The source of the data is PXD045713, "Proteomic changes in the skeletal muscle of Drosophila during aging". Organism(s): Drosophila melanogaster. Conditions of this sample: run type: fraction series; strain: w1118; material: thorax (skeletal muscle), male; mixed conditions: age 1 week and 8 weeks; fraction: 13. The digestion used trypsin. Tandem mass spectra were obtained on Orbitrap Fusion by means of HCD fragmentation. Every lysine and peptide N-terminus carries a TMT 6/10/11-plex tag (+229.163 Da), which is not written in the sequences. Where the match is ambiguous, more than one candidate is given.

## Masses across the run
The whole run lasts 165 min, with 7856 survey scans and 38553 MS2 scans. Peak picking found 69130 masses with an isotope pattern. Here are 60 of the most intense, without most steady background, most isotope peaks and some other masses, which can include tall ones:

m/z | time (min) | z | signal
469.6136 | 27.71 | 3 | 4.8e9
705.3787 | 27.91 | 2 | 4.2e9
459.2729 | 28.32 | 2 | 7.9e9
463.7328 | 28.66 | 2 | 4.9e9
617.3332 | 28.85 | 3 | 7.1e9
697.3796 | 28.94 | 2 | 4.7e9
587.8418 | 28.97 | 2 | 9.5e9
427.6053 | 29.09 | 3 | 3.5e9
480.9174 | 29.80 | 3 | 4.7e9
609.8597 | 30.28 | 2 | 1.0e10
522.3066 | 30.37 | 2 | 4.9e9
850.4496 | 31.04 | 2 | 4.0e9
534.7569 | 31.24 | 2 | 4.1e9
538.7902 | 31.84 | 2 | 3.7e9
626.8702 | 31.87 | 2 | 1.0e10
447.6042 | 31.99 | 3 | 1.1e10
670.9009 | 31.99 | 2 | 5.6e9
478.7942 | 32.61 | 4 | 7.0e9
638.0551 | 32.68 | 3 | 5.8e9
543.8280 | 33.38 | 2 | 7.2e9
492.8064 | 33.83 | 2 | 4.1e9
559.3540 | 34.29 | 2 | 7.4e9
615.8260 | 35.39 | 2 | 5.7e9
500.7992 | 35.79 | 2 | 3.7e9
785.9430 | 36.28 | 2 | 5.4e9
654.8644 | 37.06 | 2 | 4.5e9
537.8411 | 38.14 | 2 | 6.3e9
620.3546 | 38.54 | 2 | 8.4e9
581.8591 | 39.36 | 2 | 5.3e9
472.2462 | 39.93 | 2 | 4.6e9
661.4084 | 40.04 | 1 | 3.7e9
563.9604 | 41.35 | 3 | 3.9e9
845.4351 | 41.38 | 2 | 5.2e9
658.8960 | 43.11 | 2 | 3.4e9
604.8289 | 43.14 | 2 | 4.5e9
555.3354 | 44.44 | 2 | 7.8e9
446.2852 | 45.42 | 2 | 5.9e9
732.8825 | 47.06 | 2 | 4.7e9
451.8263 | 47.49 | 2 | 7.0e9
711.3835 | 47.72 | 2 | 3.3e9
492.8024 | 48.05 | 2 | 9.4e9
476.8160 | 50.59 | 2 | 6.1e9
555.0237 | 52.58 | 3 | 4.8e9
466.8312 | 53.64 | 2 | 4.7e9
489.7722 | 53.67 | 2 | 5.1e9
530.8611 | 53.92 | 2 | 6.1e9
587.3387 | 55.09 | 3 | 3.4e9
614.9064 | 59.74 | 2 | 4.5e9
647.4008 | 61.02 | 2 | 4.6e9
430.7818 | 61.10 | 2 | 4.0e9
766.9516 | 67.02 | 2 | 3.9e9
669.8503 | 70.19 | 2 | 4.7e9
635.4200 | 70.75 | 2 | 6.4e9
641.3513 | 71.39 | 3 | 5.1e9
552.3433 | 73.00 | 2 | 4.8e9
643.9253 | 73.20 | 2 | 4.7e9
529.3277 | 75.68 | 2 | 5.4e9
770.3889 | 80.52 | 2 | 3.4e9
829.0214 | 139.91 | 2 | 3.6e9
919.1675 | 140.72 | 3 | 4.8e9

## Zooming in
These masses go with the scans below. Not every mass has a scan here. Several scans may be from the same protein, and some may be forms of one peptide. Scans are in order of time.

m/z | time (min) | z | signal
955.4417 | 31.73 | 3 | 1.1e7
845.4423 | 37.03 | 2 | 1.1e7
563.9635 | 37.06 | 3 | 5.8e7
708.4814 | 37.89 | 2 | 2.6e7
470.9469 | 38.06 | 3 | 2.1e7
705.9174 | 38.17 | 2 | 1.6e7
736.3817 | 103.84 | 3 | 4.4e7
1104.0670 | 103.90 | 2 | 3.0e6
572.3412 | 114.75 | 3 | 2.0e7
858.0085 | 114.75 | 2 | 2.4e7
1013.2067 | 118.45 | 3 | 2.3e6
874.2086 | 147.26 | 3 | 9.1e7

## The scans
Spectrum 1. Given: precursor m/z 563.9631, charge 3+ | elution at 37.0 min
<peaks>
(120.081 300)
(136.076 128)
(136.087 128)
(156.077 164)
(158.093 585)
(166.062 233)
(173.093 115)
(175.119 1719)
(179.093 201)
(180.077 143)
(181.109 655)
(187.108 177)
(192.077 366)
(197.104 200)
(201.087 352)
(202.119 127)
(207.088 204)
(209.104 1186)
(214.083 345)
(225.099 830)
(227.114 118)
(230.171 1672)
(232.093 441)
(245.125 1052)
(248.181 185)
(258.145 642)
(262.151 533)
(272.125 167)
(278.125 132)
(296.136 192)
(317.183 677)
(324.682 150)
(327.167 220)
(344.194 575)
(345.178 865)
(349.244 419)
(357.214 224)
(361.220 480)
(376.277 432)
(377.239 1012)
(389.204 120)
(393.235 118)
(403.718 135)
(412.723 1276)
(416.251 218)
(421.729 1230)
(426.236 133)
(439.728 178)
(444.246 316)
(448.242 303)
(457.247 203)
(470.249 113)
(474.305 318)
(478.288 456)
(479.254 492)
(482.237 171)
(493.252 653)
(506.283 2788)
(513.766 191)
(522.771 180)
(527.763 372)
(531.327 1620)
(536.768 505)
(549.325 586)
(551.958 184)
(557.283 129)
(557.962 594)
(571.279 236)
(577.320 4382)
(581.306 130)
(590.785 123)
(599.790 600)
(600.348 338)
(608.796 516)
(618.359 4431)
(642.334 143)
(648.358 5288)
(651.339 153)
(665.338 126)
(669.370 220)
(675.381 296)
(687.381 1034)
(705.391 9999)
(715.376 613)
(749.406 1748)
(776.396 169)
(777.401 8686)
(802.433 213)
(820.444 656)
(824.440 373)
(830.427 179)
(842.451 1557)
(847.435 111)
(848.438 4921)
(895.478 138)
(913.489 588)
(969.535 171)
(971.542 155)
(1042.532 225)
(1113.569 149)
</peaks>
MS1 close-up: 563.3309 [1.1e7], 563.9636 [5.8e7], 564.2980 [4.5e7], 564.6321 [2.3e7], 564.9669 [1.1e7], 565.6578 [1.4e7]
Matched peaks:
ion	m/z
y(1) +R	175.119
y(2) +S	262.151
y(3) +V	361.220
y(4) +L	474.305
y(5) +G	531.327
y(6) +S	618.359
y(7) +S	705.391
y(8) +H	842.451
y(8)^2+	421.729
y(9) +A	913.489
y(9)^2+	457.247
y(10) +E	1042.532
y(11) +A	1113.569
y(11)^2+	557.283
b(1) +F	377.239
b(2) +E	506.283
b(3) +A	577.320
b(4) +A	648.358
b(5) +E	777.401
b(6) +A	848.438
b(7)^2+ +H	493.252
b(8)^2+ +S	536.768
b(10)^2+ +SG	608.796
b(11)^2+ +L	665.338
y(1)-17	158.093
y(2)-17	245.125
y(3)-17	344.194
y(6)-18	600.348
y(7)-18	687.381
y(8)-18	824.440
y(8)-18^2+	412.723
y(9)-18	895.478
y(9)-18^2+	448.242
b(6)-18	830.427
b(8)-18^2+	527.763
b(9)-18^2+	571.279
b(10)-18^2+	599.790
a(1)	349.244
a(2)	478.288
a(3)	549.325
a(5)	749.406
a(6)	820.444
prec-18^3+	557.962
int(EA-28)	173.093
int(AH-28)	181.109
int(VS)	187.108
int(HS-28)	197.104
int(EA)	201.087
int(HS-18)	207.088
int(AH)	209.104
int(SSG-18)	214.083
int(HS)	225.099
int(SSG)	232.093
int(SGL)	258.145
int(EAA)	272.125
int(AHS-18)	278.125
int(AHS)	296.136
int(SSGL)	345.178
int(SGLV)	357.214
imm F	120.081
intact tag	230.171
Likeliest peptide: FEAAEAHSSGLVSR (prob. 99%)

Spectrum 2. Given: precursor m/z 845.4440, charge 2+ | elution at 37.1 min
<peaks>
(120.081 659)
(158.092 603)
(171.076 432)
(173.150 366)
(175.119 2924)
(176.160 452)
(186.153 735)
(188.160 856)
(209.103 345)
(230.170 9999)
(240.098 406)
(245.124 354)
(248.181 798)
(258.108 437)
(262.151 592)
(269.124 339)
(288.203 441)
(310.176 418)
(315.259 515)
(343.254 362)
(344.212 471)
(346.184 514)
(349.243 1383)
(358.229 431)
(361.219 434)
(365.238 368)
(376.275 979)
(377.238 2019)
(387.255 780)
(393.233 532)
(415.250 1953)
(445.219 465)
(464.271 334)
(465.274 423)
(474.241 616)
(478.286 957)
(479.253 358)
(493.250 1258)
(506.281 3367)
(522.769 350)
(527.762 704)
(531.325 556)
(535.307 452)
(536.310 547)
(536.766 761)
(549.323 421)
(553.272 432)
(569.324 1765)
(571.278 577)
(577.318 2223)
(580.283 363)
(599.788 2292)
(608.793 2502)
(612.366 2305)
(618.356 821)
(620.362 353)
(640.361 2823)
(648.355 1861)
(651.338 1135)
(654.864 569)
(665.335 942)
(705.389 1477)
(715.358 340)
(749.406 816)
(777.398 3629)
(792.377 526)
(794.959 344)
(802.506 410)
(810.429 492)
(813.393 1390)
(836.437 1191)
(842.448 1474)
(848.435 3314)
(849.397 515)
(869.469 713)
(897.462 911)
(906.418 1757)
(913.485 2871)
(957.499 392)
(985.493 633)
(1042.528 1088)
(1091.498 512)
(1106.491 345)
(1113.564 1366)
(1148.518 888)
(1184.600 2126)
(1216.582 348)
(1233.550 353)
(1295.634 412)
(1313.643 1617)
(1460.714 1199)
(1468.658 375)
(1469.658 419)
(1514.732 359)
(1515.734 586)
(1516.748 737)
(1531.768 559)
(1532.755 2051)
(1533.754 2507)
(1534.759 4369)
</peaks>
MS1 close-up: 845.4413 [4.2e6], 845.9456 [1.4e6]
The same neutral mass as scan 1, in a different charge state and at about the same time. Recurring here: scan 1's y(3), y(5), y(6), y(7), y(8), y(9), y(10) and y(11).
Matched peaks:
ion	m/z
y(1) +R	175.119
y(2) +S	262.151
y(3) +V	361.219
y(5) +GL	531.325
y(6) +S	618.356
y(7) +S	705.389
y(8) +H	842.448
y(9) +A	913.485
y(10) +E	1042.528
y(11) +A	1113.564
y(12) +A	1184.600
y(13) +E	1313.643
b(1) +F	377.238
b(2) +E	506.281
b(3) +A	577.318
b(4) +A	648.355
b(5) +E	777.398
b(6) +A	848.435
b(7) +H	985.493
b(7)^2+	493.250
b(8)^2+ +S	536.766
b(9)^2+ +S	580.283
b(10) +G	1216.582
b(10)^2+	608.793
b(11)^2+ +L	665.335
y(1)-17	158.092
y(2)-17	245.124
y(13)-18	1295.634
b(8)-18^2+	527.762
b(9)-18^2+	571.278
b(10)-18^2+	599.788
a(1)	349.243
a(2)	478.286
a(3)	549.323
a(4)	620.362
a(5)	749.406
a(7)	957.499
prec-18^2+	836.437
int(AH)	209.103
imm F	120.081
intact tag	230.170
Likeliest peptide: FEAAEAHSSGLVSR (prob. 99%)

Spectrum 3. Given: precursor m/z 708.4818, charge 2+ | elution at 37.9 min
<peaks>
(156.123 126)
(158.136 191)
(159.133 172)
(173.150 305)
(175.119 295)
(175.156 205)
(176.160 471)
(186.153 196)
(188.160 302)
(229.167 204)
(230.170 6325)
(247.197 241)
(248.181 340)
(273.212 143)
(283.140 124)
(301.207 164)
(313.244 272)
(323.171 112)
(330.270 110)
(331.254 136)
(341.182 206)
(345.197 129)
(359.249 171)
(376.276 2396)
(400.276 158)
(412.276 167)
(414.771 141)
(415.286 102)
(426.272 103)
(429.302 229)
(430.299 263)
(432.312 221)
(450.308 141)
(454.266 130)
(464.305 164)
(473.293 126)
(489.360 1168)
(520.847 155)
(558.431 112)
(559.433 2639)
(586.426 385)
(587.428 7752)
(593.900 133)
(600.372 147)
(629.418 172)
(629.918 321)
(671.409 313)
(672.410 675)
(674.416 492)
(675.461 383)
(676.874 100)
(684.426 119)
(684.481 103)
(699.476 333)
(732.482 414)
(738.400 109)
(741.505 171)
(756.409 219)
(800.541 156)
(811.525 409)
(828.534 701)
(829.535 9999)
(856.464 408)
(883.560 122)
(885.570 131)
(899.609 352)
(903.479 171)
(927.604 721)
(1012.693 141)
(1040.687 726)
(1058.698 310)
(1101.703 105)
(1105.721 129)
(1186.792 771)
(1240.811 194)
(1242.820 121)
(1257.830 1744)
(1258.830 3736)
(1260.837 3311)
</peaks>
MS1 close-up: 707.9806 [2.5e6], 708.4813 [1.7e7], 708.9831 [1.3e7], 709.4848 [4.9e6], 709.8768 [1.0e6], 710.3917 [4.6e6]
Matched peaks:
ion	m/z
y(1) +K	376.276
y(2) +L	489.360
y(4) +SV	675.461
y(5) +G	732.482
y(6) +P	829.535
b(1) +K	587.428
b(2) +P	684.481
b(3) +G	741.505
b(4) +S	828.534
b(4)^2+	414.771
b(5) +V	927.604
b(5)^2+	464.305
b(6) +L	1040.687
b(6)^2+	520.847
y(1)-17	359.249
y(6)-18	811.525
a(1)	559.433
a(4)	800.541
a(5)	899.609
a(6)	1012.693
prec-18^2+	699.476
int(PGSV)	341.182
int(PGSVL)	454.266
intact tag	230.170
Likeliest peptide: KPGSVLK (prob. 75%) / KPGSVIK (prob. 20%)
Leucine and isoleucine cannot be told apart here.

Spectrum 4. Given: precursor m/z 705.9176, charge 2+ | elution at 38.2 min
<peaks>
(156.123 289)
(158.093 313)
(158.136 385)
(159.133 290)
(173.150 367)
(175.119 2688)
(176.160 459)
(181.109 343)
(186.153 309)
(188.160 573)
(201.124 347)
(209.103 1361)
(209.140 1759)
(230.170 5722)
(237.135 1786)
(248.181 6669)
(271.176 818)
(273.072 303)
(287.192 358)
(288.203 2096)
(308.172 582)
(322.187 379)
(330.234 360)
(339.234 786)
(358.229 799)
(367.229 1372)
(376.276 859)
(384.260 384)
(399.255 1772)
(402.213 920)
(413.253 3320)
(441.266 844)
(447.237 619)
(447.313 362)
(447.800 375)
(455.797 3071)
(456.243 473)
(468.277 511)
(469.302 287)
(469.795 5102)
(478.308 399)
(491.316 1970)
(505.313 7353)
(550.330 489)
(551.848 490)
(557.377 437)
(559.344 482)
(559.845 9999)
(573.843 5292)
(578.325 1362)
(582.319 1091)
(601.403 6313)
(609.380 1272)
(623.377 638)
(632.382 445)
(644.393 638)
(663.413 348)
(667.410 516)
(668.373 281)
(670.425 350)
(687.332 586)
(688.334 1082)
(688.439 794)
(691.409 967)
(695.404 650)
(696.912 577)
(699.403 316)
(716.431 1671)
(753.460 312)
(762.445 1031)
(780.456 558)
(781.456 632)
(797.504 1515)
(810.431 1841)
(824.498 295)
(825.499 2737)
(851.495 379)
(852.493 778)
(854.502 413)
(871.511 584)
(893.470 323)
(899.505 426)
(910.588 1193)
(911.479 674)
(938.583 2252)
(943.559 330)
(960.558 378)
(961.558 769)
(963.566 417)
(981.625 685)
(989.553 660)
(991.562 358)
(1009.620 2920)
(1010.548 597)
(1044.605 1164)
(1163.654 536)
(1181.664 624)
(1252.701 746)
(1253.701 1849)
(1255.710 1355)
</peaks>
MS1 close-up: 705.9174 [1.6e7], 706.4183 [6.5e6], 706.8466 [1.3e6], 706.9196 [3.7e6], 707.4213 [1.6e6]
Matched peaks:
ion	m/z
y(1) +R	175.119
y(2) +I	288.203
y(5) +TVI	601.403
y(6) +D	716.431
y(8) +NI	943.559
y(9) +T	1044.605
b(1) +H	367.229
b(2) +T	468.277
b(3) +N	582.319
b(4) +I	695.404
b(5) +D	810.431
b(6) +T	911.479
b(6)^2+	456.243
b(7) +V	1010.548
y(1)-17	158.093
y(2)-17	271.176
y(3)-17	384.260
y(6)-17	699.403
b(6)-18	893.470
b(6)-18^2+	447.237
a(1)	339.234
a(4)	667.410
prec-18^2+	696.912
intact tag	230.170
Likeliest peptide: HTNIDTVIIR (prob. 99%)

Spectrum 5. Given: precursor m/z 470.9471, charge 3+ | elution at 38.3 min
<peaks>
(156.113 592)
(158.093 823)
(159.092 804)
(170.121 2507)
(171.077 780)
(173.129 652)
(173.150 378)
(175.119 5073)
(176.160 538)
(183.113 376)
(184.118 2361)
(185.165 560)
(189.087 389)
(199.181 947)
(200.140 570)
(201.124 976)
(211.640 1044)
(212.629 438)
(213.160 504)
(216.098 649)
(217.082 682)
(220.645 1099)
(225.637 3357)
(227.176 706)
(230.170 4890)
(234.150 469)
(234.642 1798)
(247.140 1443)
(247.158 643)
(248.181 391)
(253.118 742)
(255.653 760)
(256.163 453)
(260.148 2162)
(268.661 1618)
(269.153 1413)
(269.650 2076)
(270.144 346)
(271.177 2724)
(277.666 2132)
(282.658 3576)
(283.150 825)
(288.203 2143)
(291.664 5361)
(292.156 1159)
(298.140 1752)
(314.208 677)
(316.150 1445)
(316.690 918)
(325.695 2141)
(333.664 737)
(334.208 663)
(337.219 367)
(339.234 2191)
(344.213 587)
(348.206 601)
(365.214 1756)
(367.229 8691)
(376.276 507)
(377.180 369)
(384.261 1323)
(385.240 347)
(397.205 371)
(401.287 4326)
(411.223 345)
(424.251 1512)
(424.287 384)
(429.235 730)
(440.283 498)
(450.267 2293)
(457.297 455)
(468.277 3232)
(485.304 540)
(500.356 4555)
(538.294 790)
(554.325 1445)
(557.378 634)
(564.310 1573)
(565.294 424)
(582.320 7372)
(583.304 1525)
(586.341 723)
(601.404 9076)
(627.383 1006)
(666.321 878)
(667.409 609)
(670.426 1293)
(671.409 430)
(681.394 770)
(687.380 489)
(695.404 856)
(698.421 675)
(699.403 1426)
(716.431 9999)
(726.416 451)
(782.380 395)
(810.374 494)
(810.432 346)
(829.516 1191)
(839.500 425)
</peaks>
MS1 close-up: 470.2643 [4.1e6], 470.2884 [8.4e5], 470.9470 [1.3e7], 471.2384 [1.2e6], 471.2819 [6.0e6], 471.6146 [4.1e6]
The same neutral mass as scan 4, at another charge and at about the same time. Recurring here: that scan's b(2), b(3), b(4), b(5), y(1), y(2), y(5) and y(6).
Matched peaks:
ion	m/z
y(1) +R	175.119
y(2) +I	288.203
y(3) +I	401.287
y(4) +V	500.356
y(5) +T	601.404
y(6) +D	716.431
y(7) +I	829.516
b(1) +H	367.229
b(1)^2+	184.118
b(2) +T	468.277
b(2)^2+	234.642
b(3) +N	582.320
b(3)^2+	291.664
b(4) +I	695.404
b(4)^2+	348.206
b(5) +D	810.432
y(1)-17	158.093
y(2)-17	271.177
y(3)-17	384.261
y(6)-18	698.421
y(6)-17	699.403
b(2)-18	450.267
b(2)-18^2+	225.637
b(3)-18	564.310
b(3)-17	565.294
b(3)-18^2+	282.658
b(3)-17^2+	283.150
b(5)-17^2+	397.205
a(1)	339.234
a(2)	440.283
a(3)	554.325
a(4)	667.409
int(TV-28)	173.129
int(TV-18)	183.113
int(VI-28)	185.165
int(DT-28)	189.087
int(II-28)	199.181
int(TV)	201.124
int(VI)	213.160
int(TN)	216.098
int(DT)	217.082
int(II)	227.176
int(DTV-18)	298.140
int(TVI)	314.208
int(DTV)	316.150
int(IDTV)	429.235
intact tag	230.170
Likeliest peptide: HTNIDTVIIR (prob. 99%)

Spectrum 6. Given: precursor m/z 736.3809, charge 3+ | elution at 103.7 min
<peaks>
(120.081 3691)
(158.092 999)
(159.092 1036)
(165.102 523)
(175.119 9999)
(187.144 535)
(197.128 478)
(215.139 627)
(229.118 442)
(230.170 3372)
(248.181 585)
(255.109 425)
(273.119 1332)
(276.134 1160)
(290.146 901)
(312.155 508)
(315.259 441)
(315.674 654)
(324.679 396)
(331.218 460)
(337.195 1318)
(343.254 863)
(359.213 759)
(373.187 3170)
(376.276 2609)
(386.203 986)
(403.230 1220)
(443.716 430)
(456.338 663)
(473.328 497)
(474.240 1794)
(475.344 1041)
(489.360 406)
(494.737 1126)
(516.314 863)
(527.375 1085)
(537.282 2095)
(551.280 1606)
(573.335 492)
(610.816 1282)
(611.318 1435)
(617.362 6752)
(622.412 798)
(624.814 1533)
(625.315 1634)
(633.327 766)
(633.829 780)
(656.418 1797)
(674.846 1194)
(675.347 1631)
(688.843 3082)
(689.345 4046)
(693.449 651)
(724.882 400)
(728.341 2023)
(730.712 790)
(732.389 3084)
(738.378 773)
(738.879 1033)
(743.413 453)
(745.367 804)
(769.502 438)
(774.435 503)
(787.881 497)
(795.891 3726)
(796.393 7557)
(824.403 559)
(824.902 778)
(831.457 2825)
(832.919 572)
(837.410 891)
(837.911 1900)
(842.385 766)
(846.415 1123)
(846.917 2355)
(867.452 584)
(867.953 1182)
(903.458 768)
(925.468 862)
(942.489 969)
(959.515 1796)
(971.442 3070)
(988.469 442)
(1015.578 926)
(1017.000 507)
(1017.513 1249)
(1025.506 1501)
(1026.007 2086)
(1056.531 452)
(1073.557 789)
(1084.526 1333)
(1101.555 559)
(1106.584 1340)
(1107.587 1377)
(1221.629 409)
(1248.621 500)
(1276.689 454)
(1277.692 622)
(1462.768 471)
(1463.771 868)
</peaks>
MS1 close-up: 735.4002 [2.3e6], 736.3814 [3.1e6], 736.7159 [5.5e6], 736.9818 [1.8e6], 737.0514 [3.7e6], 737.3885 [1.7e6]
Matched peaks:
ion	m/z
y(1) +R	175.119
y(2) +D	290.146
y(3) +I	403.230
y(4) +I	516.314
y(5) +T	617.362
y(6) +D	732.389
y(7) +V	831.457
y(8) +Q	959.515
y(9) +F	1106.584
y(11) +GL	1276.689
y(12) +W	1462.768
y(14)^2+ +RD	867.452
b(1) +E	359.213
b(2) +D	474.240
b(3)^2+ +R	315.674
b(4) +D	745.367
b(4)^2+	373.187
b(6) +WG	988.469
b(6)^2+	494.737
b(7) +L	1101.555
b(7)^2+	551.280
b(8) +F	1248.621
b(8)^2+	624.814
b(9)^2+ +Q	688.843
b(10)^2+ +V	738.378
b(11)^2+ +D	795.891
b(12)^2+ +T	846.415
y(1)-17	158.092
y(2)-17	273.119
y(3)-17	386.203
y(8)-17	942.489
b(4)-17	728.341
b(6)-17	971.442
b(7)-17	1084.526
b(12)-18^2+	837.410
a(1)	331.218
a(7)	1073.557
prec-17^3+	730.712
int(TI-28)	187.144
int(TI-18)	197.128
int(TI)	215.139
int(ID)	229.118
int(FQ)	276.134
imm F	120.081
imm W	159.092
intact tag	230.170
b(8)^2+ isotope	625.315
b(9)^2+ isotope	689.345
b(10)^2+ isotope	738.879
y(14)^2+ isotope	867.953
y(9) isotope	1107.587
y(11) isotope	1277.692
Likeliest peptide: EDRDWGLFQVDTIIDR (prob. 99%)

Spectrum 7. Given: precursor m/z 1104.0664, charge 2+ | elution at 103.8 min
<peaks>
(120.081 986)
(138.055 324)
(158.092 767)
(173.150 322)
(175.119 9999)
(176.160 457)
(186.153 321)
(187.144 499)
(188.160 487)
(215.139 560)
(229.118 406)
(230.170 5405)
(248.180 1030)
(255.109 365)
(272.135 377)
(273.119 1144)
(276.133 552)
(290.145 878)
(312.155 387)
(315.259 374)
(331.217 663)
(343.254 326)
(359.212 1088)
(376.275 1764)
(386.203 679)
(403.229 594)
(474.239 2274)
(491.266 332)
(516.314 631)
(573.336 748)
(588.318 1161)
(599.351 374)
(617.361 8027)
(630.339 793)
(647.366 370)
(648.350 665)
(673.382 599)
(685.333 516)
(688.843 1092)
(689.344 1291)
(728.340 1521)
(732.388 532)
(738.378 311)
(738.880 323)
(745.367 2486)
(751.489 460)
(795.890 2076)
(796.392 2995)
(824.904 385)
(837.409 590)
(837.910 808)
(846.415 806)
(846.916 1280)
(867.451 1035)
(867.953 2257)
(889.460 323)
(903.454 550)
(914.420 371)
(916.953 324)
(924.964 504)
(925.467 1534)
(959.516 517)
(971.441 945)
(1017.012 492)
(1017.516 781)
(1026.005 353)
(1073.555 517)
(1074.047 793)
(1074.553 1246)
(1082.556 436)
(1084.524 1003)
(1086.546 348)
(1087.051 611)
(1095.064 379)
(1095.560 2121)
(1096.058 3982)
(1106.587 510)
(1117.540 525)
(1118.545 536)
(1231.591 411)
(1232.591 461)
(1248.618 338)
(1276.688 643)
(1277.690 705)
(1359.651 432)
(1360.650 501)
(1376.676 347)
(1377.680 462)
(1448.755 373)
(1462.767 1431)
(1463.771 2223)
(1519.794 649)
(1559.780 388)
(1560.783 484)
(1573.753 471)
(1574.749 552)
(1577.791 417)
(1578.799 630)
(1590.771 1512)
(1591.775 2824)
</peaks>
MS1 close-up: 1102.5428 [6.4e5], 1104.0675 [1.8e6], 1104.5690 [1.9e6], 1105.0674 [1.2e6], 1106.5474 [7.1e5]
Same neutral mass as scan 6, in a different charge state and at about the same time. Recurring here: that scan's y(4), y(5), y(6), y(8), y(9), y(11), y(12) and y(14)^2+.
Matched peaks:
ion	m/z
y(1) +R	175.119
y(2) +D	290.145
y(3) +I	403.229
y(4) +I	516.314
y(5) +T	617.361
y(6) +D	732.388
y(8) +QV	959.516
y(9) +F	1106.587
y(11) +GL	1276.688
y(12) +W	1462.767
y(13) +D	1577.791
y(14)^2+ +R	867.451
y(15)^2+ +D	924.964
b(1) +E	359.212
b(2) +D	474.239
b(3) +R	630.339
b(4) +D	745.367
b(8)	1248.618
b(9) +Q	1376.676
b(9)^2+	688.843
b(10)^2+ +V	738.378
b(11) +D	1590.771
b(11)^2+	795.890
b(12)^2+ +T	846.415
b(15)^2+ +IID	1017.012
y(1)-17	158.092
y(2)-18	272.135
y(2)-17	273.119
y(3)-17	386.203
y(5)-18	599.351
y(13)-18	1559.780
b(4)-17	728.340
b(5)-17	914.420
b(6)-17	971.441
b(7)-17	1084.524
b(8)-17	1231.591
b(9)-17	1359.651
b(11)-17	1573.753
b(12)-18^2+	837.409
a(1)	331.217
prec-18^2+	1095.064
prec-17^2+	1095.560
int(TI-28)	187.144
int(TI)	215.139
int(ID)	229.118
int(FQ)	276.133
imm F	120.081
intact tag	230.170
b(9)^2+ isotope	689.344
b(10)^2+ isotope	738.880
b(11)^2+ isotope	796.392
b(12)-18^2+ isotope	837.910
b(12)^2+ isotope	846.916
b(15)^2+ isotope	1017.516
prec-17^2+ isotope	1096.058
b(8)-17 isotope	1232.591
y(11) isotope	1277.690
b(9)-17 isotope	1360.650
b(9) isotope	1377.680
y(12) isotope	1463.771
y(13)-18 isotope	1560.783
b(11)-17 isotope	1574.749
y(13) isotope	1578.799
b(11) isotope	1591.775
Likeliest peptide: EDRDWGLFQVDTIIDR (prob. 99%)

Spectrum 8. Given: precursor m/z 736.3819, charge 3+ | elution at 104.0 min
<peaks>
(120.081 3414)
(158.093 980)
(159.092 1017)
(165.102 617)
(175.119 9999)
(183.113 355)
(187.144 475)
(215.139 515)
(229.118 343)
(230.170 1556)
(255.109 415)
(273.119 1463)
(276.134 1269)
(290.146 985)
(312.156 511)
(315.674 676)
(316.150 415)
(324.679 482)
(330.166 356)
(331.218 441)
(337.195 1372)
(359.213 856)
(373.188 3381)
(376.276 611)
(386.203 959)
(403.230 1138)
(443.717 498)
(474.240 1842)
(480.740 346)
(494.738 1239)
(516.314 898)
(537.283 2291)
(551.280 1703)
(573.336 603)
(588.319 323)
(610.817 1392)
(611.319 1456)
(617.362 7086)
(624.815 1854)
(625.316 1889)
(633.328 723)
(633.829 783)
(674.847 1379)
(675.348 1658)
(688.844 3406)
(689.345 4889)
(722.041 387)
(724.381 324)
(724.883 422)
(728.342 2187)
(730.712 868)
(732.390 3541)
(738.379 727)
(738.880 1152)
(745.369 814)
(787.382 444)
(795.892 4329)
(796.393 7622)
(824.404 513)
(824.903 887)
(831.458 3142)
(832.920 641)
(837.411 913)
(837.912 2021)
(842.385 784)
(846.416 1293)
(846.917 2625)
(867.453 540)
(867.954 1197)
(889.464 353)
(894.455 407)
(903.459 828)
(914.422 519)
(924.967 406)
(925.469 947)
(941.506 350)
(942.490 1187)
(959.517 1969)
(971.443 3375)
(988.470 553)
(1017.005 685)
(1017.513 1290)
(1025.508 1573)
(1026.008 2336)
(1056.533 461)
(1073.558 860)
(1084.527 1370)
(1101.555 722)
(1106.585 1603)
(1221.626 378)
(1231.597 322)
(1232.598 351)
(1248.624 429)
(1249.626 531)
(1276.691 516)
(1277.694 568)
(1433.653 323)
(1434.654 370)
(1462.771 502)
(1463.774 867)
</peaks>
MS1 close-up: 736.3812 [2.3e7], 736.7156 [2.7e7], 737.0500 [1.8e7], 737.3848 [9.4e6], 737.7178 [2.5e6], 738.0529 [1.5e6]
Same precursor as scan 6 and at about the same time. Shared peaks include that scan's y(5), y(6), y(7), y(8), y(9), y(11), y(12) and y(14)^2+.
Matched peaks:
ion	m/z
y(1) +R	175.119
y(2) +D	290.146
y(3) +I	403.230
y(4) +I	516.314
y(5) +T	617.362
y(6) +D	732.390
y(7) +V	831.458
y(8) +Q	959.517
y(9) +F	1106.585
y(11) +GL	1276.691
y(12) +W	1462.771
y(14)^2+ +RD	867.453
y(15)^2+ +D	924.967
b(1) +E	359.213
b(2) +D	474.240
b(3)^2+ +R	315.674
b(4) +D	745.369
b(4)^2+	373.188
b(6) +WG	988.470
b(6)^2+	494.738
b(7) +L	1101.555
b(7)^2+	551.280
b(8) +F	1248.624
b(8)^2+	624.815
b(9)^2+ +Q	688.844
b(10)^2+ +V	738.379
b(11)^2+ +D	795.892
b(12)^2+ +T	846.416
b(15)^2+ +IID	1017.005
y(1)-17	158.093
y(2)-17	273.119
y(3)-17	386.203
y(8)-18	941.506
y(8)-17	942.490
b(4)-17	728.342
b(5)-17	914.422
b(6)-17	971.443
b(7)-17	1084.527
b(8)-17	1231.597
b(11)-17^2+	787.382
b(12)-18^2+	837.411
a(1)	331.218
a(7)	1073.558
prec-17^3+	730.712
int(TI-28)	187.144
int(TI)	215.139
int(ID)	229.118
int(FQ)	276.134
int(DTI-18)	312.156
int(VDT)	316.150
int(DTI)	330.166
imm F	120.081
imm W	159.092
intact tag	230.170
b(8)^2+ isotope	625.316
b(9)^2+ isotope	689.345
b(10)^2+ isotope	738.880
b(11)^2+ isotope	796.393
b(12)^2+ isotope	846.917
b(15)^2+ isotope	1017.513
b(8)-17 isotope	1232.598
b(8) isotope	1249.626
y(11) isotope	1277.694
y(12) isotope	1463.774
Likeliest peptide: EDRDWGLFQVDTIIDR (prob. 99%)

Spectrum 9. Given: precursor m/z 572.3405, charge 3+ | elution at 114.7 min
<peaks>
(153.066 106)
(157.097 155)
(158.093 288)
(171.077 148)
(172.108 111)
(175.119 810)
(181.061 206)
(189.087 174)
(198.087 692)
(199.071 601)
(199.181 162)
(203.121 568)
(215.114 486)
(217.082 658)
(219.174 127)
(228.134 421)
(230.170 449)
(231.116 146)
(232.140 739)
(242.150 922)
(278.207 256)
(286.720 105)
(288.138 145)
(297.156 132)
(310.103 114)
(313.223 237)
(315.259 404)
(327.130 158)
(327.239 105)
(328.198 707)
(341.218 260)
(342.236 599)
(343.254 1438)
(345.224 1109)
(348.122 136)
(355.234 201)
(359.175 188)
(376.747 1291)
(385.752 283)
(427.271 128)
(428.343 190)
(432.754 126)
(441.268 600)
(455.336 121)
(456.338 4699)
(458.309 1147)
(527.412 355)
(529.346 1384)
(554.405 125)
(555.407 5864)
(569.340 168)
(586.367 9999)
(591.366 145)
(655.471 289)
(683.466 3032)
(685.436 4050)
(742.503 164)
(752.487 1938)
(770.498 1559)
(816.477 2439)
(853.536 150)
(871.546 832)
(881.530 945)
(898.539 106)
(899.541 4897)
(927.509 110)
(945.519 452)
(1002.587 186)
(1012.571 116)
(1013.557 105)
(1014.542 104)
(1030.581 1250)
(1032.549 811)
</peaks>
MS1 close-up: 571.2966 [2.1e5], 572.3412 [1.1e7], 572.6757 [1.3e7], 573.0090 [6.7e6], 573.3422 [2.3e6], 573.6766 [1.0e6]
Matched peaks:
ion	m/z
y(1) +R	175.119
y(2) +G	232.140
y(3) +I	345.224
y(4) +I	458.309
y(5) +A	529.346
y(6) +G	586.367
y(7) +V	685.436
y(8) +M	816.477
y(9) +E	945.519
y(10) +S	1032.549
b(1) +I	343.254
b(2) +L	456.338
b(3) +V	555.407
b(4) +Q	683.466
b(5) +S	770.498
b(6) +E	899.541
b(7) +M	1030.581
y(1)-17	158.093
y(2)-17	215.114
y(3)-17	328.198
y(6)-17	569.340
y(9)-18	927.509
y(10)-18	1014.542
b(5)-18	752.487
b(6)-18	881.530
b(7)-18	1012.571
b(7)-17	1013.557
a(1)	315.259
a(2)	428.343
a(3)	527.412
a(4)	655.471
a(5)	742.503
a(6)	871.546
a(7)	1002.587
int(VG)	157.097
int(SE-28)	189.087
int(SE-18)	199.071
int(MV-28)	203.121
int(SE)	217.082
int(VQ)	228.134
int(MV)	231.116
int(GAI)	242.150
int(MVG)	288.138
int(LVQ)	341.218
int(SEM)	348.122
int(GAII)	355.234
int(MVGA)	359.175
intact tag	230.170
Likeliest peptide: ILVQSEMVGAIIGR (prob. 99%)

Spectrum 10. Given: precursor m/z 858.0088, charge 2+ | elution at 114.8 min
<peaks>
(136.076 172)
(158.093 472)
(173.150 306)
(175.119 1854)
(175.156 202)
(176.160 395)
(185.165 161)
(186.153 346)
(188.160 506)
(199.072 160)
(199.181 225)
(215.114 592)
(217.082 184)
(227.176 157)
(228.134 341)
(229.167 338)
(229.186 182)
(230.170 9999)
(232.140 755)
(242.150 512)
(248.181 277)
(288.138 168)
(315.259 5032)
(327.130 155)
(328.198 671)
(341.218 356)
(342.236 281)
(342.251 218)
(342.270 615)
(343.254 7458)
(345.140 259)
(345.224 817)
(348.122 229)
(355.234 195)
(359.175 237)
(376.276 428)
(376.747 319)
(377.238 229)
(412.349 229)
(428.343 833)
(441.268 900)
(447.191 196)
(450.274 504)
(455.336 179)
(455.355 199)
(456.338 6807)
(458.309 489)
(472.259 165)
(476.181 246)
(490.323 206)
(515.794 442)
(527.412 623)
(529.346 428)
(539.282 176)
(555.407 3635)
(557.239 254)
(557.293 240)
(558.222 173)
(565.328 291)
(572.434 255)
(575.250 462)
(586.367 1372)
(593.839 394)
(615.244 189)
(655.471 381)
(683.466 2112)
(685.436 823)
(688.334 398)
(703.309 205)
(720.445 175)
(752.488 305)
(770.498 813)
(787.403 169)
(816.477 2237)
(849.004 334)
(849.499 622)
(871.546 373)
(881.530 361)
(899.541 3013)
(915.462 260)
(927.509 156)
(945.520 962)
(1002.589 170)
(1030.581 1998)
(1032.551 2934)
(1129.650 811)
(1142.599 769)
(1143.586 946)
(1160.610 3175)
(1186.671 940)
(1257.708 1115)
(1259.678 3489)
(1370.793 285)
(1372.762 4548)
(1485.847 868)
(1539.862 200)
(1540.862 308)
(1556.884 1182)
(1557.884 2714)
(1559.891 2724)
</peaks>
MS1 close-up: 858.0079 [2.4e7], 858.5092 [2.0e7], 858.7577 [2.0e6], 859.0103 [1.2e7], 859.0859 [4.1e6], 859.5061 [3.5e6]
The same neutral mass as scan 9, in a different charge state and at about the same time. Recurring here: scan 9's y(3), y(4), y(5), y(6), y(7), y(8), y(9) and y(10).
Matched peaks:
ion	m/z
y(1) +R	175.119
y(2) +G	232.140
y(3) +I	345.224
y(4) +I	458.309
y(5) +A	529.346
y(6) +G	586.367
y(7) +V	685.436
y(8) +M	816.477
y(9) +E	945.520
y(10) +S	1032.551
y(11) +Q	1160.610
y(12) +V	1259.678
y(13) +L	1372.762
b(1) +I	343.254
b(2) +L	456.338
b(3) +V	555.407
b(4) +Q	683.466
b(5) +S	770.498
b(6) +E	899.541
b(7) +M	1030.581
b(8) +V	1129.650
b(9) +G	1186.671
b(10) +A	1257.708
b(11) +I	1370.793
y(1)-17	158.093
y(2)-17	215.114
y(3)-17	328.198
y(9)-18	927.509
y(11)-18	1142.599
y(11)-17	1143.586
b(5)-18	752.488
b(6)-18	881.530
a(1)	315.259
a(2)	428.343
a(3)	527.412
a(4)	655.471
a(6)	871.546
a(7)	1002.589
prec-18^2+	849.004
prec-17^2+	849.499
int(SE-18)	199.072
int(II-28)	199.181
int(SE)	217.082
int(II)	227.176
int(VQ)	228.134
int(GAI)	242.150
int(MVG)	288.138
int(QSE-18)	327.130
int(LVQ)	341.218
int(QSE)	345.140
int(SEM)	348.122
int(GAII)	355.234
int(MVGA)	359.175
int(SEMV)	447.191
int(QSEM)	476.181
intact tag	230.170
Likeliest peptide: ILVQSEMVGAIIGR (prob. 99%)

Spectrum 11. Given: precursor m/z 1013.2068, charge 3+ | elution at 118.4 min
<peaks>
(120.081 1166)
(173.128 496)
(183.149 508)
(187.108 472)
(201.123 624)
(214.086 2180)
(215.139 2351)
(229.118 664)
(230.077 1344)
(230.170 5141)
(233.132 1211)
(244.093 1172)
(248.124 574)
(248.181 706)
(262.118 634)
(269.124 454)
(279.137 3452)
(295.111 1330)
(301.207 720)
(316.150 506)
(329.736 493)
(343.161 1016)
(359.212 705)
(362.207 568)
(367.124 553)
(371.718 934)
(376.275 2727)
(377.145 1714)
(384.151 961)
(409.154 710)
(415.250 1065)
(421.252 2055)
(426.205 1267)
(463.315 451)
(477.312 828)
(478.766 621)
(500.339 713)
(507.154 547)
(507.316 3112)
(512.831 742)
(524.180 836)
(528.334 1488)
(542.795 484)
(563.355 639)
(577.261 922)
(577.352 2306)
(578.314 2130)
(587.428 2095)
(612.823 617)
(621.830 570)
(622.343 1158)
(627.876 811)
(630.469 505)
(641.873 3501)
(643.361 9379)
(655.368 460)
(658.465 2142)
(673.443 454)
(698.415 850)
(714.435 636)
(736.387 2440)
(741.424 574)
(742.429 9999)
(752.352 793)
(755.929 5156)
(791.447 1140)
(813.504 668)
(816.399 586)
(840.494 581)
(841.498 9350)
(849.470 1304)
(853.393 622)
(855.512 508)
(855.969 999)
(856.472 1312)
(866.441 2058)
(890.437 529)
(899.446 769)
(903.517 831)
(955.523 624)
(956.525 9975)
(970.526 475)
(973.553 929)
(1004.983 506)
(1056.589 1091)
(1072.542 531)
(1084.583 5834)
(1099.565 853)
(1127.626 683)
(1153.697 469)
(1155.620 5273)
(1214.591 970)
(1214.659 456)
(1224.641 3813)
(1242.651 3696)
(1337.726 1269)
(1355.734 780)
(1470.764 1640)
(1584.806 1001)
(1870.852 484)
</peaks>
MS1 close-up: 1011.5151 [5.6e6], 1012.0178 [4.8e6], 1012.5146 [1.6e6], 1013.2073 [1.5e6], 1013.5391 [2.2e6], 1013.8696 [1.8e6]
Matched peaks:
ion	m/z
y(1) +K	376.275
y(2) +M	507.316
y(3) +D	622.343
y(4) +N	736.387
y(5) +I	849.470
y(7) +SY	1099.565
y(8) +D	1214.591
b(1) +K	587.428
b(2) +A	658.465
b(2)^2+	329.736
b(5)^2+ +PPT	477.312
b(6)^2+ +A	512.831
b(7) +E	1153.697
b(7)^2+	577.352
b(8)^2+ +E	641.873
b(9)^2+ +L	698.415
b(10)^2+ +D	755.929
b(11)^2+ +A	791.447
b(12)^2+ +E	855.969
a(2)	630.469
int(LDS)	316.150
int(IND)	343.161
intact tag	230.170
b(12)^2+ isotope	856.472
Likeliest peptide: KAPPTAEELDAELDSYINDMK (prob. 99%)

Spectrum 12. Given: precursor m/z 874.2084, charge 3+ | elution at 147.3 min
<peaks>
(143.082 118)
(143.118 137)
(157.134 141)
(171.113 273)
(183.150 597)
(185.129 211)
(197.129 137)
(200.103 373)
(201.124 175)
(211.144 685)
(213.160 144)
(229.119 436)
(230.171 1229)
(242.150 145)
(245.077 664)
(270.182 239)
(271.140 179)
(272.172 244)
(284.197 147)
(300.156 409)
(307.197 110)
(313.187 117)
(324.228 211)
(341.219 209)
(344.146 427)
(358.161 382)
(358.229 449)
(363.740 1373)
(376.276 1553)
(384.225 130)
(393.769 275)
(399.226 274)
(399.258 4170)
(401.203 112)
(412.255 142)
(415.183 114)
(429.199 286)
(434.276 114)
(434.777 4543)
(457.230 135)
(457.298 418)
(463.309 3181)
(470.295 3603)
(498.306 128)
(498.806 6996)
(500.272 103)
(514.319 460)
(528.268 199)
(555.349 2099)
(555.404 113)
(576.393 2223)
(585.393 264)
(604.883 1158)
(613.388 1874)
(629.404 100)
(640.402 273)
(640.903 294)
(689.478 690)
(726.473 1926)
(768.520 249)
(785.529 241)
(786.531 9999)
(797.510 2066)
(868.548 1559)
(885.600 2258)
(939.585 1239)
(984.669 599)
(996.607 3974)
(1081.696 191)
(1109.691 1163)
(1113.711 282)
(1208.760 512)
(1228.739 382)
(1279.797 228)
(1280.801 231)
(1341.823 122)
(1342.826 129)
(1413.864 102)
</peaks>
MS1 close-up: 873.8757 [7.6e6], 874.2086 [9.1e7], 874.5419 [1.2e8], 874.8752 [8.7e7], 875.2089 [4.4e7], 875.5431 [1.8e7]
Matched peaks:
ion	m/z
y(1) +K	376.276
y(2) +S	463.309
y(3) +L	576.393
y(4) +L	689.478
y(5) +P	786.531
y(5)^2+	393.769
y(6) +V	885.600
y(7) +V	984.669
y(8) +E	1113.711
y(9) +D	1228.739
y(10) +L	1341.823
b(1) +Q	358.229
b(2) +V	457.298
b(3) +G	514.319
b(4) +V	613.388
b(5) +L	726.473
b(6) +A	797.510
b(7) +A	868.548
b(8) +A	939.585
b(9) +G	996.607
b(10) +L	1109.691
b(11) +V	1208.760
b(12) +A	1279.797
y(5)-18	768.520
a(4)	585.393
a(10)	1081.696
int(AA)	143.082
int(GL-28)	143.118
int(LA-28)	157.134
int(GL)	171.113
int(PL-28)	183.150
int(LA)	185.129
int(VP)	197.129
int(AAG)	200.103
int(LS)	201.124
int(PL)	211.144
int(VL)	213.160
int(LD)	229.119
int(AGL)	242.150
int(DE)	245.077
int(GVL)	270.182
int(AAAG)	271.140
int(VLA)	284.197
int(ALD)	300.156
int(AAGL)	313.187
int(PLL)	324.228
int(GVLA)	341.219
int(DEV)	344.146
int(LDE)	358.161
int(VALD)	399.226
int(ALDE)	429.199
int(LDEV)	457.230
intact tag	230.171
b(12) isotope	1280.801
y(10) isotope	1342.826
Likeliest peptide: QVGVLAAAGLVALDEVVPLLSK (prob. 99%)

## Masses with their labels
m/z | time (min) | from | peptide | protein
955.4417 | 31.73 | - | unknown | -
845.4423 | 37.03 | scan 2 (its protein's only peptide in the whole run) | FEAAEAHSSGLVSR | Delta(3,5)-Delta(2,4)-dienoyl-CoA isomerase, mitochondrial (Q9W5W8) (rests on one peptide)
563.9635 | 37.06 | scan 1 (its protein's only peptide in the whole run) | FEAAEAHSSGLVSR | Delta(3,5)-Delta(2,4)-dienoyl-CoA isomerase, mitochondrial (Q9W5W8) (rests on one peptide)
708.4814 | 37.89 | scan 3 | KPGSVLK (I or L uncertain) | Ref1
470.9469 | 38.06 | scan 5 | HTNIDTVIIR | Idh3b
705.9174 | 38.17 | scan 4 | HTNIDTVIIR | Idh3b
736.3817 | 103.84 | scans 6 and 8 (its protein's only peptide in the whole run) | EDRDWGLFQVDTIIDR | Cyt-b5-r (rests on one peptide)
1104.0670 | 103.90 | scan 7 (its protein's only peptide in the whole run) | EDRDWGLFQVDTIIDR | Cyt-b5-r (rests on one peptide)
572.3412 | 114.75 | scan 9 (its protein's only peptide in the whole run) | ILVQSEMVGAIIGR | Imp (rests on one peptide)
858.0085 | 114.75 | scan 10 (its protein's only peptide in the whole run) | ILVQSEMVGAIIGR | Imp (rests on one peptide)
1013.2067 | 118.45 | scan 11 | KAPPTAEELDAELDSYINDMK | Ref1
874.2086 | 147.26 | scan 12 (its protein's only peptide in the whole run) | QVGVLAAAGLVALDEVVPLLSK | LD34157p (Q9VCK6) (rests on one peptide)

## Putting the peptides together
- Scans 3 and 11: 2 peptides of LD24793p (Ref1, Q9V3E7). These scans cover residues 58-64 and 245-265 of its 266 residues.